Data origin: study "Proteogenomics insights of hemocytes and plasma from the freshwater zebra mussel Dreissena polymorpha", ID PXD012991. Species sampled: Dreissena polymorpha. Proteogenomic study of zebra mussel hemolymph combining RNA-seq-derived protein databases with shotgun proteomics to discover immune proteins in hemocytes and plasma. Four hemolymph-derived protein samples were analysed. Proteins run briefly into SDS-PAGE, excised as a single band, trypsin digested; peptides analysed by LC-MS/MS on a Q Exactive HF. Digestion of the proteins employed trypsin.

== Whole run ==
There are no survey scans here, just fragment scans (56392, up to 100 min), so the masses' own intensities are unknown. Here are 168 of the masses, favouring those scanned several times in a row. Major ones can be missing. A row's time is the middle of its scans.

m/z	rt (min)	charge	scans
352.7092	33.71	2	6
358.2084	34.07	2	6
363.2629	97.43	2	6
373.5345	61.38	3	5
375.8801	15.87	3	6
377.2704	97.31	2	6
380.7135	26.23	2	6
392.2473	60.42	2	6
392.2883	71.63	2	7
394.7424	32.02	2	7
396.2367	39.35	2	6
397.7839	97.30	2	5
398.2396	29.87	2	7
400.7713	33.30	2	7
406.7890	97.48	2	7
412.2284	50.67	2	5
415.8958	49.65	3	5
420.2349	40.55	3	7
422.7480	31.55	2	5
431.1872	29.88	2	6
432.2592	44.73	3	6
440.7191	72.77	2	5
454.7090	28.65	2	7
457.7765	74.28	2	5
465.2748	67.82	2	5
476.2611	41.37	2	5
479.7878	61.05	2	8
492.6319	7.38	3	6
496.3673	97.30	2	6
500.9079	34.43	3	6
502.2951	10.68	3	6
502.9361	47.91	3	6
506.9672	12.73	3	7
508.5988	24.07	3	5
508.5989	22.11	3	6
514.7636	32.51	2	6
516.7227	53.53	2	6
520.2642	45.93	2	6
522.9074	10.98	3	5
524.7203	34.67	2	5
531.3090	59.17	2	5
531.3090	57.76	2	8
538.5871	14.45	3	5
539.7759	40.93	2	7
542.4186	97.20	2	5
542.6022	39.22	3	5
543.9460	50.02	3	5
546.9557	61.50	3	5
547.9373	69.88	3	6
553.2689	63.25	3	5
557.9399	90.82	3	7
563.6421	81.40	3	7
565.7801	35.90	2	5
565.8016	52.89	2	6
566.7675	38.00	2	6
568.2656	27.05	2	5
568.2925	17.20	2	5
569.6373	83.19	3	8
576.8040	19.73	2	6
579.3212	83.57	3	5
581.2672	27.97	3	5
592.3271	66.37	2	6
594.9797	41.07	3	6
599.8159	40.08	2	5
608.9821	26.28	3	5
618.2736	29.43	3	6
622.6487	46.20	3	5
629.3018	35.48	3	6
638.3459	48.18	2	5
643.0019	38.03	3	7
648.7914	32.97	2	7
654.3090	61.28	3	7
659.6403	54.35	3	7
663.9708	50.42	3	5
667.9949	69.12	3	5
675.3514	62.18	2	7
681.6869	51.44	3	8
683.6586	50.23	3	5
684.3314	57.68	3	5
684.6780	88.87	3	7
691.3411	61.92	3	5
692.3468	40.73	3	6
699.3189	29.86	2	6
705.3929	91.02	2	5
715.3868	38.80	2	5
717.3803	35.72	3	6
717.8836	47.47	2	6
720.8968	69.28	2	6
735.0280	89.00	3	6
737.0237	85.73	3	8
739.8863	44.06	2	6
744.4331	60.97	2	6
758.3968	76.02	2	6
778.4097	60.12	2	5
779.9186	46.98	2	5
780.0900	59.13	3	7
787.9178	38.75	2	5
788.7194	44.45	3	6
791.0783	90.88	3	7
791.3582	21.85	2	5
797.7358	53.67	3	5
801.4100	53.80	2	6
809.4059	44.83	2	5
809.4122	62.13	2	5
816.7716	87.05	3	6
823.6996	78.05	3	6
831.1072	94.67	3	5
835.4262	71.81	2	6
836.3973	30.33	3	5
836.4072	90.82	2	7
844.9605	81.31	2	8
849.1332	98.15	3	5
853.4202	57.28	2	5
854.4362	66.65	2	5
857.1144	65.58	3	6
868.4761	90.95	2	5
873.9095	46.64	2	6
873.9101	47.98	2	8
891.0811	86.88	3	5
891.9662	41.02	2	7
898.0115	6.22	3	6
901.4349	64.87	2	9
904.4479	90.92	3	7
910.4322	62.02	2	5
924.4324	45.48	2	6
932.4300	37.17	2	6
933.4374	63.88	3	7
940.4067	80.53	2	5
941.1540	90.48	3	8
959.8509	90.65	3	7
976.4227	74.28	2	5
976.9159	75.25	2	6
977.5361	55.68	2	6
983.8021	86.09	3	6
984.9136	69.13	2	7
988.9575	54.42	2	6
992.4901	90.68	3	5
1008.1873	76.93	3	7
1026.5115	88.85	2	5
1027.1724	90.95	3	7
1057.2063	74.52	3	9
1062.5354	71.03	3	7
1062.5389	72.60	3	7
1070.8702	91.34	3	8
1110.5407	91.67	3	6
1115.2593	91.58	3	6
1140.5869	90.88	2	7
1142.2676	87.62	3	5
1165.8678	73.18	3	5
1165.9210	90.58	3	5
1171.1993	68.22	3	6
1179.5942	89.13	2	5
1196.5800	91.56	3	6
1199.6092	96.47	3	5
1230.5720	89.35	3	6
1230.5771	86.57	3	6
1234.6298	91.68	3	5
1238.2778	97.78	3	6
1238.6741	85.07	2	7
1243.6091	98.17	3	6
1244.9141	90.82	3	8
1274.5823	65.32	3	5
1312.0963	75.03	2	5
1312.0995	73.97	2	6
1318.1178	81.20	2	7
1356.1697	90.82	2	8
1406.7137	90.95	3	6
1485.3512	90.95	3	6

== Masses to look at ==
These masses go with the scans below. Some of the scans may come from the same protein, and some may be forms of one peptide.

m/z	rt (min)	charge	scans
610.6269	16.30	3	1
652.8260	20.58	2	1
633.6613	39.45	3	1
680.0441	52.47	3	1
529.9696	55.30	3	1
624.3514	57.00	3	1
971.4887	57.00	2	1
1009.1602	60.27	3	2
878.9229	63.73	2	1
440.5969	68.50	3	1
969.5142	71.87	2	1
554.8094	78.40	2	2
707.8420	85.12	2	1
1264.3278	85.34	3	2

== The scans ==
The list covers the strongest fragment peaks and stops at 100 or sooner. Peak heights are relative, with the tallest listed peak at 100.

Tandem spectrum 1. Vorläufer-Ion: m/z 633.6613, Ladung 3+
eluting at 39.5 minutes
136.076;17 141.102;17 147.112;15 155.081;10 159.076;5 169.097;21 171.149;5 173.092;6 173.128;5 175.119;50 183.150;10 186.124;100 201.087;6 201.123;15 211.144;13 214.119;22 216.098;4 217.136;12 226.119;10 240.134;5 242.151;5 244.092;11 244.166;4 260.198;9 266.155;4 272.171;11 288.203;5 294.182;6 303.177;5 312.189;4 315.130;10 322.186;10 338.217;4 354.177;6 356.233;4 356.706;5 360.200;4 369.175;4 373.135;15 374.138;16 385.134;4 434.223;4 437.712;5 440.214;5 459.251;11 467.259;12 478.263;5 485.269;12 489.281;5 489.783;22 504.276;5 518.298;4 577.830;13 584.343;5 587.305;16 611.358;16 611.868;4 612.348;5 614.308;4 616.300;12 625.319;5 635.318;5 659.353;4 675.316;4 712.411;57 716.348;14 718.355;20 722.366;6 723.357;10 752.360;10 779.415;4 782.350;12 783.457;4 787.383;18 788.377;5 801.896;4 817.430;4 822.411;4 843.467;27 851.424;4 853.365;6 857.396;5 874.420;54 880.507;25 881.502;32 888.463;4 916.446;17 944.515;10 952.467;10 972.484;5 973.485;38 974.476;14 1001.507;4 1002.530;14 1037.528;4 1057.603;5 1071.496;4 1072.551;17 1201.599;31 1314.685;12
Suggested sequence: NVEGGKIEVVSAEQHFR
Reliability: 99%
Alternatives: none found
Protein: RRM domain-containing protein (DPMN_169641, A0A9D4DV07)
Assignments: 175.119: y1 +R, 322.186: y2 +F, 459.251: y3 +H, 587.305: y4 +Q, 716.348: y5 +E, 787.383: y6 +A, 874.420: y7 +S, 437.712: y7++, 973.485: y8 +V, 1072.551: y9 +V, 1201.599: y10 +E, 1314.685: y11 +I, 214.119: b2 +NV, 857.396: y7-NH3, 504.276: b10-H2O++, 186.124: a2, 244.092: int(EGG)
Probably mixed in: IPITPSIGDARK (2+, m/z 634.37): 147.112: y1, 211.144: b2, 489.281: y4, 843.467: y8, 944.515: y9, 1057.603: y10

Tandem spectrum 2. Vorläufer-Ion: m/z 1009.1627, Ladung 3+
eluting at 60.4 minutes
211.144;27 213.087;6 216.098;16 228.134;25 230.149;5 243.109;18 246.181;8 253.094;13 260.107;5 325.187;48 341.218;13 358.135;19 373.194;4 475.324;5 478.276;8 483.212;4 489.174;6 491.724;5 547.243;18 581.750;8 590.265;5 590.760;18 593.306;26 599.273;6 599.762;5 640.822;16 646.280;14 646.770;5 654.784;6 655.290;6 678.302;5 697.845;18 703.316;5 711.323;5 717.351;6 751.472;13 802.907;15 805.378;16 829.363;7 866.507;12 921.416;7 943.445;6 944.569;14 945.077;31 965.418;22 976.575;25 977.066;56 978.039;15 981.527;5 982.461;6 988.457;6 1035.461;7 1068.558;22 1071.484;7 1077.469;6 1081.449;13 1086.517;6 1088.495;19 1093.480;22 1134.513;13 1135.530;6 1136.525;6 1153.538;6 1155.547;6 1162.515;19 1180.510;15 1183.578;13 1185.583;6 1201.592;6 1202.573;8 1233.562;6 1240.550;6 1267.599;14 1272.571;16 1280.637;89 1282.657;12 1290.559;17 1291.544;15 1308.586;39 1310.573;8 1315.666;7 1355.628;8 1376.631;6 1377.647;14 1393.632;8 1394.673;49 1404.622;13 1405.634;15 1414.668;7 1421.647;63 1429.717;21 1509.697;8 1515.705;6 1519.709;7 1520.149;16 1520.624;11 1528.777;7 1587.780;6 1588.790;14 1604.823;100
Suggested sequence: not identified

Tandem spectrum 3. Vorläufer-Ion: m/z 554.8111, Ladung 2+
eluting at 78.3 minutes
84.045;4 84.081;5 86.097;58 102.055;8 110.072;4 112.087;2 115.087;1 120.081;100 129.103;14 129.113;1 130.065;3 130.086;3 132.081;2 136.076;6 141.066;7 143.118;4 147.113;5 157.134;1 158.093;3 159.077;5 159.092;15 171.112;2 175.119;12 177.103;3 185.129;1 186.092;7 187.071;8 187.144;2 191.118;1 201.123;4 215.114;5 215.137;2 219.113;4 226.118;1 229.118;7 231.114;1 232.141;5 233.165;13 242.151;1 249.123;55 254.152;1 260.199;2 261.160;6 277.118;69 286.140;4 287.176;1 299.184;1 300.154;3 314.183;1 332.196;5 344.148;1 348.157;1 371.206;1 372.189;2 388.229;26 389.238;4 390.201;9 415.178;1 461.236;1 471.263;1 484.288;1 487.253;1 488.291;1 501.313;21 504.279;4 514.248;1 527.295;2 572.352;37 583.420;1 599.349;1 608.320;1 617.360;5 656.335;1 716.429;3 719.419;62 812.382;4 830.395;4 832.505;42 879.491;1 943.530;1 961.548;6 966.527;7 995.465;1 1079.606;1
Suggested sequence: FEFAILVNR
Reliability: 55%
Alternatives: EFFAILVNR (confidence 15%)
These differ by one swap of neighbours.
Assignments for the first candidate: 175.119: y1 +R, 388.229: y3 +VN, 501.313: y4 +L, 832.505: y7 +FAI, 961.548: y8 +E, 277.118: b2 +FE, 158.093: y1-NH3, 371.206: y3-NH3, 484.288: y4-NH3, 943.530: y8-H2O, 249.123: a2, 157.134: int(AI-CO), 185.129: int(AI), 191.118: int(FA-CO), 219.113: int(FA), 332.196: int(FAI), 348.157: int(EFA), 461.236: int(EFAI), 84.045: E-H2O immonium, 86.097: L/I immonium, 102.055: E immonium, 112.087: R-NH3 immonium, 120.081: F immonium, 129.113: R immonium

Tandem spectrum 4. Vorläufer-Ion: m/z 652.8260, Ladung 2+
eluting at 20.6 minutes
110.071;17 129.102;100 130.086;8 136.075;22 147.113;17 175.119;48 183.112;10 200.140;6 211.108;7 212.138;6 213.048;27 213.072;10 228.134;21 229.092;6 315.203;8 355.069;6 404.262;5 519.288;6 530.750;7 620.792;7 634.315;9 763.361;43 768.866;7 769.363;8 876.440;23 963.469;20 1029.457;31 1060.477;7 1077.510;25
Suggested sequence: LNNSIEDDTKR
Reliability: 99%
Alternatives: none found
Protein: Uncharacterized protein (DPMN_147111, A0A9D4J315)
Assignments: 175.119: y1 +R, 404.262: y3 +TK, 519.288: y4 +D, 634.315: y5 +D, 763.361: y6 +E, 876.440: y7 +I, 963.469: y8 +S, 1077.510: y9 +N, 228.134: b2 +LN, 530.750: y9-NH3++, 211.108: b2-NH3, 200.140: a2, 229.092: int(NN)

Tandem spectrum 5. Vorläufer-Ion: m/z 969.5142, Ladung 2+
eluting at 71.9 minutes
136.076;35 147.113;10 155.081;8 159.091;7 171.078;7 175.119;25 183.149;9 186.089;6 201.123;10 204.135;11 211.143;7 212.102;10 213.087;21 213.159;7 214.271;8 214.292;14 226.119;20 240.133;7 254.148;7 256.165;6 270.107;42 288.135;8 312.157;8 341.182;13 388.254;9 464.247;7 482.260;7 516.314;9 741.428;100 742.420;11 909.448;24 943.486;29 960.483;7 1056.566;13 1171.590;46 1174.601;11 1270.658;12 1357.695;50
Suggested sequence: VLGPDVSVDLSDPQGALQK
Reliability: 99%
Alternatives: none found
Protein: B box-type domain-containing protein (DPMN_063208, A0A9D4CA30)
Assignments: 147.113: y1 +K, 388.254: y3 +LQ, 516.314: y5 +GA, 741.428: y7 +PQ, 943.486: y9 +SD, 1056.566: y10 +L, 1171.590: y11 +D, 1270.658: y12 +V, 1357.695: y13 +S, 213.159: b2 +VL, 482.260: b5 +GPD, 464.247: b5-H2O, 155.081: int(GP), 186.089: int(QG), 201.123: int(LS), 213.087: int(PD), 226.119: int(PQ), 270.107: int(GPD), 312.157: int(PDV)

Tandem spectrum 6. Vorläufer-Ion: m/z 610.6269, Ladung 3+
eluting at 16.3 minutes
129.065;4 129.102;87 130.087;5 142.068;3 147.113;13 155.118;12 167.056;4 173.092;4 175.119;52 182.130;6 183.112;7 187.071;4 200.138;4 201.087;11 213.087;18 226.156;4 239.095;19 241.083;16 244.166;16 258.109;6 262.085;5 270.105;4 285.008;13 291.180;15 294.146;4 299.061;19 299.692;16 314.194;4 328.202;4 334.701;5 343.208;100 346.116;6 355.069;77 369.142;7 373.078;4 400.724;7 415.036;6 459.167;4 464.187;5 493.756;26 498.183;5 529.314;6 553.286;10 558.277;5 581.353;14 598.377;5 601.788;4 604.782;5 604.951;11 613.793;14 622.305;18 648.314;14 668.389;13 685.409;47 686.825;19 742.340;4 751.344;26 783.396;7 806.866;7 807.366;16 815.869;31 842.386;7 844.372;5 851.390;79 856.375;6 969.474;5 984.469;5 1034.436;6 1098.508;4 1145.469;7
Suggested sequence: KAEEEQEGEDSPGLRR
Reliability: 99%
Alternatives: none found
Protein: Mcm6 C-terminal winged-helix domain-containing protein (DPMN_078435, A0A9D4BP62)
Assignments: 175.119: y1 +R, 598.377: y5, 299.692: y5++, 685.409: y6 +S, 343.208: y6++, 400.724: y7++ +D, 493.756: y9++ +GE, 558.277: y10++ +E, 622.305: y11++ +Q, 686.825: y12++ +E, 751.344: y13++ +E, 815.869: y14++ +E, 851.390: y15++ +A, 200.138: b2 +KA, 844.372: b7, 1145.469: b10 +GED, 314.194: y2-NH3, 581.353: y5-NH3, 291.180: y5-NH3++, 668.389: y6-NH3, 334.701: y6-NH3++, 969.474: y9-NH3, 1098.508: y10-NH3, 613.793: y11-NH3++, 742.340: y13-H2O++, 806.866: y14-H2O++, 807.366: y14-NH3++, 842.386: y15-H2O++, 182.130: b2-H2O, 183.112: b2-NH3, 604.951: precursor-NH3+++, 173.092: int(AE-CO), 187.071: int(EG), 201.087: int(AE), 258.109: int(EQ)

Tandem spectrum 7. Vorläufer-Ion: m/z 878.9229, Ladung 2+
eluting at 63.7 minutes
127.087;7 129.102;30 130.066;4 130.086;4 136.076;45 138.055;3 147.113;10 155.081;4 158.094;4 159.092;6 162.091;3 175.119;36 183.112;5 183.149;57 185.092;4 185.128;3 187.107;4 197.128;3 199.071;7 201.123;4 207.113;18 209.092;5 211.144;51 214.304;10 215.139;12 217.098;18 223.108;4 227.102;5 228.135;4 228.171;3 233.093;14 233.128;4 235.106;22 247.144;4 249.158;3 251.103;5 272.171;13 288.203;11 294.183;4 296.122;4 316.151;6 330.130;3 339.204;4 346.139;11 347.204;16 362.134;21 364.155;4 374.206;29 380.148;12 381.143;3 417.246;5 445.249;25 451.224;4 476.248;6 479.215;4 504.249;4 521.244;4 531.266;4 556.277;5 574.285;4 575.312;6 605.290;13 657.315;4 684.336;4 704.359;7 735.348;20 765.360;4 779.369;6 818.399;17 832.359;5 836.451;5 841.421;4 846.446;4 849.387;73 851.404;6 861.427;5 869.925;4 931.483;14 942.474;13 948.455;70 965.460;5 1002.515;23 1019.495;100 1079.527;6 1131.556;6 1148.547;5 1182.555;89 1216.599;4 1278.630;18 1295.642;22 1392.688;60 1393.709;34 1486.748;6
Suggested sequence: YSEVFEAINVTNNEK
Reliability: 99%
Alternatives: none found
Protein: non-specific serine/threonine protein kinase (DPMN_178067, A0A9D4EDE0)
Assignments: 147.113: y1 +K, 504.249: y4 +NNE, 605.290: y5 +T, 704.359: y6 +V, 818.399: y7 +N, 931.483: y8 +I, 1002.515: y9 +A, 1131.556: y10 +E, 1278.630: y11 +F, 251.103: b2 +YS, 380.148: b3 +E, 479.215: b4 +V, 129.102: y1-H2O, 130.086: y1-NH3, 233.093: b2-H2O, 362.134: b3-H2O, 223.108: a2, 869.925: precursor-H2O++, 136.076: Y immonium

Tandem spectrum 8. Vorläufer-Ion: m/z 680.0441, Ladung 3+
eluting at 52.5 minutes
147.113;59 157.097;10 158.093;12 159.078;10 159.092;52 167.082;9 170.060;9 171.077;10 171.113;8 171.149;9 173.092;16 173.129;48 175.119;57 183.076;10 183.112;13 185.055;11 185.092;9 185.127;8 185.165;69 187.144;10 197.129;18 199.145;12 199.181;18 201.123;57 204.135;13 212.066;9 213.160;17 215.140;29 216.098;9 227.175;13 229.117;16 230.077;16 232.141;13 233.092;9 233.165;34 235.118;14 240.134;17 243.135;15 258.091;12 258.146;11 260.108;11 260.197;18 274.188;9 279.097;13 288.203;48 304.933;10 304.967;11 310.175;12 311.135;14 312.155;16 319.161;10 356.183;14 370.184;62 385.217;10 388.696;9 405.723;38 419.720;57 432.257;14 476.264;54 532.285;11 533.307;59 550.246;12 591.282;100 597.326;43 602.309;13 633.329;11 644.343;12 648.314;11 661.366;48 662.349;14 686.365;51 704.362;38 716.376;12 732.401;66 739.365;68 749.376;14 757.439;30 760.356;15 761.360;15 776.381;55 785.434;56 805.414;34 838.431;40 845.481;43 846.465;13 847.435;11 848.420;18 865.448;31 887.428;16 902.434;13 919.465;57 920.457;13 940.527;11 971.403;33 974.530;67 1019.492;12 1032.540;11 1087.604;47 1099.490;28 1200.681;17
Suggested sequence: LVHHDHVLIELAQTGLSR
Reliability: 99%
Alternatives: none found
Protein: Mcm6 C-terminal winged-helix domain-containing protein (DPMN_078435, A0A9D4BP62)
Assignments: 175.119: y1 +R, 432.257: y4 +GLS, 533.307: y5 +T, 661.366: y6 +Q, 732.401: y7 +A, 845.481: y8 +L, 974.530: y9 +E, 1087.604: y10 +I, 1200.681: y11 +L, 213.160: b2 +LV, 602.309: b5 +HHD, 739.365: b6 +H, 370.184: b6++, 838.431: b7 +V, 419.720: b7++, 476.264: b8++ +L, 597.326: b10++ +IE, 158.093: y1-NH3, 644.343: y6-NH3, 185.165: a2, 240.134: int(GLS-H2O), 258.146: int(GLS)

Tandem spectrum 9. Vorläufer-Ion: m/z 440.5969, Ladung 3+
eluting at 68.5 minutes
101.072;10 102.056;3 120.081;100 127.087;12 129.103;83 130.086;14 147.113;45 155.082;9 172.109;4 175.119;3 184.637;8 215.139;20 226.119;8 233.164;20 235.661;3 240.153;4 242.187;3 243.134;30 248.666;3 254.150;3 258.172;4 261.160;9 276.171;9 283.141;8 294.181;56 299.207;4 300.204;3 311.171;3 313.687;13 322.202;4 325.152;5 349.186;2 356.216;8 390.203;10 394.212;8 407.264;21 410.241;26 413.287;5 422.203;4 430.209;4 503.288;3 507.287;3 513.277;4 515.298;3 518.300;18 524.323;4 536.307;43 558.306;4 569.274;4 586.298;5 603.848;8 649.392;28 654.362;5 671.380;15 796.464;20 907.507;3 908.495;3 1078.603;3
Suggested sequence: LKGPQFIELFK
Reliability: 99%
Alternatives: none found
Protein: RRM domain-containing protein (DPMN_169641, A0A9D4DV07)
Assignments: 147.113: y1 +K, 294.181: y2 +F, 407.264: y3 +L, 536.307: y4 +E, 649.392: y5 +I, 796.464: y6 +F, 1078.603: y9 +GPQ, 603.848: y10++ +K, 242.187: b2 +LK, 299.207: b3 +G, 524.323: b5 +PQ, 671.380: b6 +F, 129.103: y1-H2O, 130.086: y1-NH3, 276.171: y2-H2O, 518.300: y4-H2O, 907.507: y7-NH3, 507.287: b5-NH3, 254.150: b5-NH3++, 654.362: b6-NH3, 127.087: int(GP-CO), 155.082: int(GP), 215.139: int(IE-CO), 226.119: int(PQ), 233.164: int(FI-CO), 243.134: int(IE), 261.160: int(FI), 283.141: int(GPQ), 356.216: int(IEL), 390.203: int(FIE), 430.209: int(GPQF), 503.288: int(FIEL), 101.072: Q immonium, 102.056: E immonium, 120.081: F immonium

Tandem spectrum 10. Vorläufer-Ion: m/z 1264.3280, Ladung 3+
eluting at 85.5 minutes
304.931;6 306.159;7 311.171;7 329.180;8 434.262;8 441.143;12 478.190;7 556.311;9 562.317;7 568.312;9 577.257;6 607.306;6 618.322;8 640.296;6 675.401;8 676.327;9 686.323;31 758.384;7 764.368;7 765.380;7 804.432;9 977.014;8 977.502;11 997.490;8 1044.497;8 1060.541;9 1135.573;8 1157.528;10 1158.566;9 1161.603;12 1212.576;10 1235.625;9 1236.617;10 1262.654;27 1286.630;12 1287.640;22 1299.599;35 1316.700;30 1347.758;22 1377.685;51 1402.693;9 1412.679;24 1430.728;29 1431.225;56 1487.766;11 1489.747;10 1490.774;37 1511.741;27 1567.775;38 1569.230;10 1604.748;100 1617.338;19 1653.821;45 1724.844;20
Suggested sequence: LSALKDLHEQVLQFSQDLAYLDTTQQEIQSSLK as its M+1 isotope
Reliability: 85%
Alternatives: none found
Protein: B box-type domain-containing protein (DPMN_063208, A0A9D4CA30)
Assignments: 434.262: y4, 562.317: y5 +Q, 675.401: y6 +I, 804.432: y7 +E, 1161.603: y10 +TQQ, 1262.654: y11 +T, 1377.685: y12 +D, 1490.774: y13 +L, 1653.821: y14 +Y, 1724.844: y15 +A, 568.312: b10++, 1347.758: b12 +VL, 977.014: b17++, 1060.541: b19-NH3++, 311.171: int(IQS-H2O), 329.180: int(IQS), 478.190: int(FSQD)

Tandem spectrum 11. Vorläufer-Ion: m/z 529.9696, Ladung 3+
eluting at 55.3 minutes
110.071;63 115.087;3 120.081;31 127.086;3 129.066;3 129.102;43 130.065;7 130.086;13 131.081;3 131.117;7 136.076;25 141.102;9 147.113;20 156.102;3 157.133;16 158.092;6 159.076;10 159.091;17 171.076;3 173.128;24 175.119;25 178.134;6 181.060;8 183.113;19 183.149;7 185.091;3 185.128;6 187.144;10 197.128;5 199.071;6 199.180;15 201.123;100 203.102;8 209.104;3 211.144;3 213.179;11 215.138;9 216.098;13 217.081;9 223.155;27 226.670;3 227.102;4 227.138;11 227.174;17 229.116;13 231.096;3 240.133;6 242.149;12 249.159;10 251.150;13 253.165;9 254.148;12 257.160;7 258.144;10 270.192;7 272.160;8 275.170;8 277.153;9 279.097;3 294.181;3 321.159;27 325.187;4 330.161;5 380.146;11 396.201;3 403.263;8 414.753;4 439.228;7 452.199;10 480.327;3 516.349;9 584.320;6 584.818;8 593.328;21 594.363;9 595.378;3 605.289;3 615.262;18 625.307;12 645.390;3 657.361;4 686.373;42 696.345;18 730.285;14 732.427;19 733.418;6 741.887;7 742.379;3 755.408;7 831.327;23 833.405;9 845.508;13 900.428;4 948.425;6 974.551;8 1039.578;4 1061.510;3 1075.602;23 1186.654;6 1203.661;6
Suggested sequence: ISALQTELSELKQK
Reliability: 99%
Alternatives: none found
Protein: Uncharacterized protein (DPMN_104256, A0A9D4HA20)
Assignments: 147.113: y1 +K, 275.170: y2 +Q, 403.263: y3 +K, 516.349: y4 +L, 645.390: y5 +E, 732.427: y6 +S, 845.508: y7 +L, 974.551: y8 +E, 1075.602: y9 +T, 1203.661: y10 +Q, 201.123: b2 +IS, 272.160: b3 +A, 657.361: b12++, 129.102: y1-H2O, 130.086: y1-NH3, 257.160: y2-H2O, 258.144: y2-NH3, 414.753: y7-NH3++, 1186.654: y10-NH3, 593.328: y10-H2O++, 183.113: b2-H2O, 254.148: b3-H2O, 173.128: a2

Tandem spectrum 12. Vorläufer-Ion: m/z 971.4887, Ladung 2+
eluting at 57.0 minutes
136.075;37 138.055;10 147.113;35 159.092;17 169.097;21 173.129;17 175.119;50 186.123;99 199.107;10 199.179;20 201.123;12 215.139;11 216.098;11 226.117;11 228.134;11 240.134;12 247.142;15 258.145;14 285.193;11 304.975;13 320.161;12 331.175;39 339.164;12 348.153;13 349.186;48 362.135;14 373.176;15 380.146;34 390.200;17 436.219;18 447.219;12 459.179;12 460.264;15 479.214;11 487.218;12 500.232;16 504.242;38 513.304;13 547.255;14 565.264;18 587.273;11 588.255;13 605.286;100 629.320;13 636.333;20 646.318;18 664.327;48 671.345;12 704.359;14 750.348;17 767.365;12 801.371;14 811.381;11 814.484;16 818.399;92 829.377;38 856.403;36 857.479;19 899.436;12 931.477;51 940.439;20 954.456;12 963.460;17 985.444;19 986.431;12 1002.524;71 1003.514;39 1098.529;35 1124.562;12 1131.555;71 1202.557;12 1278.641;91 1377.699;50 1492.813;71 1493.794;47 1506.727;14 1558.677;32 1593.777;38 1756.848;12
Compared with scan 7, the neutral mass is about 185.13 Da heavier. The peaks in common include that scan's y4, y5, y6, y7, y8, y9, y10 and y11.
Suggested sequence: GKYSEVFEAINVTNNEK
Reliability: 90%
Alternatives: none found
Protein: non-specific serine/threonine protein kinase (DPMN_178067, A0A9D4EDE0)
Assignments: 147.113: y1 +K, 390.200: y3 +NE, 504.242: y4 +N, 605.286: y5 +T, 704.359: y6 +V, 818.399: y7 +N, 931.477: y8 +I, 1002.524: y9 +A, 1131.555: y10 +E, 1278.641: y11 +F, 1377.699: y12 +V, 1506.727: y13 +E, 1593.777: y14 +S, 1756.848: y15 +Y, 186.123: b2 +GK, 349.186: b3 +Y, 436.219: b4 +S, 565.264: b5 +E, 664.327: b6 +V, 940.439: b8 +FE, 1124.562: b10 +AI, 258.145: y2-H2O, 373.176: y3-NH3, 487.218: y4-NH3, 587.273: y5-H2O, 588.255: y5-NH3, 801.371: y7-NH3, 169.097: b2-NH3, 331.175: b3-H2O, 547.255: b5-H2O, 646.318: b6-H2O, 636.333: a6, 173.129: int(VT-CO), 201.123: int(VT), 216.098: int(TN), 228.134: int(IN), 247.142: int(VF), 348.153: int(FEA), 362.135: int(YSE-H2O), 380.146: int(YSE), 479.214: int(YSEV), 136.075: Y immonium

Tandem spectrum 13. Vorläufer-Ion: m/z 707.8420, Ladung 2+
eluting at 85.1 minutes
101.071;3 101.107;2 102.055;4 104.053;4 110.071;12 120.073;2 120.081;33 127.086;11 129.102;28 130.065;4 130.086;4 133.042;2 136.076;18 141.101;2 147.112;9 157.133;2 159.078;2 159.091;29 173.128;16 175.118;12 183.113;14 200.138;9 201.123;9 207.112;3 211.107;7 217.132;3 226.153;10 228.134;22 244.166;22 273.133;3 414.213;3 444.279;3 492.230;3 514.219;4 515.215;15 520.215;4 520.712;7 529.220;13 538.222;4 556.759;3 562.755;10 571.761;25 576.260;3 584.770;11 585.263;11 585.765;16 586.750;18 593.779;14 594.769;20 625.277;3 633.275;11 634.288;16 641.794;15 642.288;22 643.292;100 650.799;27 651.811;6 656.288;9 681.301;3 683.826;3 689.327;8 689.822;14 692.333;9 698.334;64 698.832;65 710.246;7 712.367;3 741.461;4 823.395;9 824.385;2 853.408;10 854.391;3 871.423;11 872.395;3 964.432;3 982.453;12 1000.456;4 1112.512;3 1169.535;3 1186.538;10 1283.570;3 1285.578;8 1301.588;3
Suggested sequence: unassigned

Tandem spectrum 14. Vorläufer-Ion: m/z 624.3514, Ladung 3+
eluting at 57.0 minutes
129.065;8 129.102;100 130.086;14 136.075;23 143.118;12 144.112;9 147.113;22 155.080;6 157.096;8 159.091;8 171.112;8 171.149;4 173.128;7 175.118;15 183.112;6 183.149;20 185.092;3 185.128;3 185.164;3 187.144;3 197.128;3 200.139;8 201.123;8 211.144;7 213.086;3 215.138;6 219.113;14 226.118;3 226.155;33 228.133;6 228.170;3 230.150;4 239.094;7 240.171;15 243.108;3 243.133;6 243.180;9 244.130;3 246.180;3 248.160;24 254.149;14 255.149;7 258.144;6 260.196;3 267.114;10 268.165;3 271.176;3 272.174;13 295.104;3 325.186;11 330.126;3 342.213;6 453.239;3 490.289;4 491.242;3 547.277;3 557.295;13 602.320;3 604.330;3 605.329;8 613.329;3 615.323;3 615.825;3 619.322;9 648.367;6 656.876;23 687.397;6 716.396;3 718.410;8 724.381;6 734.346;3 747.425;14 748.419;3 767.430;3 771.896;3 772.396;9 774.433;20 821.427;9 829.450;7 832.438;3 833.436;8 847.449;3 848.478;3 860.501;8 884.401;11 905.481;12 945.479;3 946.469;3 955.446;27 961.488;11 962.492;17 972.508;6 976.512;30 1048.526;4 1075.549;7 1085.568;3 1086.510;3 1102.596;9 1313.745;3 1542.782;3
Suggested sequence: KVVDDPLNQIKELETK as its M+2 isotope
Reliability: 99%
Alternatives: none found
Protein: Uncharacterized protein (DPMN_104256, A0A9D4HA20)
Assignments: 147.113: y1 +K, 248.160: y2 +T, 490.289: y4 +LE, 619.322: y5 +E, 747.425: y6 +K, 860.501: y7 +I, 1102.596: y9 +NQ, 656.876: y11++ +PL, 1542.782: y13 +DD, 771.896: y13++, 821.427: y14++ +V, 228.170: b2 +KV, 557.295: b5 +VDD, 767.430: b7 +PL, 129.102: y1-H2O, 130.086: y1-NH3, 230.150: y2-H2O, 1085.568: y9-NH3, 648.367: y11-NH3++, 211.144: b2-NH3, 325.186: int(PLN), 330.126: int(VDD), 772.396: y13++ isotope

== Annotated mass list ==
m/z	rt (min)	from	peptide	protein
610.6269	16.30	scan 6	KAEEEQEGEDSPGLRR	Mcm6 C-terminal winged-helix domain-containing protein (A0A9D4BP62)
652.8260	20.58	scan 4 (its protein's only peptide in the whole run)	LNNSIEDDTKR	Uncharacterized protein (A0A9D4J315) (rests on one peptide)
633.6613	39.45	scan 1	NVEGGKIEVVSAEQHFR	RRM domain-containing protein (A0A9D4DV07)
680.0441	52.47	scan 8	LVHHDHVLIELAQTGLSR	Mcm6 C-terminal winged-helix domain-containing protein (A0A9D4BP62)
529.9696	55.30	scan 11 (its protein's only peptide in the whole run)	ISALQTELSELKQK	Uncharacterized protein (A0A9D4HA20) (rests on one peptide)
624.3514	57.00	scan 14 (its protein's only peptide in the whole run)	KVVDDPLNQIKELETK as its M+2 isotope	Uncharacterized protein (A0A9D4HA20) (rests on one peptide)
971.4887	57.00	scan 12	GKYSEVFEAINVTNNEK	non-specific serine/threonine protein kinase (A0A9D4EDE0)
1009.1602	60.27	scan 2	not assigned	-
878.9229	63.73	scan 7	YSEVFEAINVTNNEK	non-specific serine/threonine protein kinase (A0A9D4EDE0)
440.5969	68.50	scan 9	LKGPQFIELFK	RRM domain-containing protein (A0A9D4DV07)
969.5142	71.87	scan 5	VLGPDVSVDLSDPQGALQK	B box-type domain-containing protein (A0A9D4CA30)
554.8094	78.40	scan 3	FEFAILVNR (uncertain)	-
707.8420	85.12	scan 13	not assigned	-
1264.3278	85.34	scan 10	LSALKDLHEQVLQFSQDLAYLDTTQQEIQSSLK as its M+1 isotope	B box-type domain-containing protein (A0A9D4CA30)

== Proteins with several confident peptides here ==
- Scans 1 and 9: 2 peptides of RRM domain-containing protein (DPMN_169641, A0A9D4DV07). These scans cover residues 30-40 and 85-101 of its 239 residues.
- Scans 5 and 10: 2 peptides of B box-type domain-containing protein (DPMN_063208, A0A9D4CA30). These scans cover residues 159-177 and 335-367 of its 511 residues.
- Scans 6 and 8: 2 peptides of Mcm6 C-terminal winged-helix domain-containing protein (DPMN_078435, A0A9D4BP62). These scans cover residues 106-121 and 156-173 of its 199 residues.
- Scans 7 and 12: 2 peptides of non-specific serine/threonine protein kinase (DPMN_178067, A0A9D4EDE0). These scans cover residues 14-30 of its 207 residues.
- Scans 11 and 14: 2 peptides of Uncharacterized protein (DPMN_104256, A0A9D4HA20). These scans cover residues 35-64 of its 89 residues.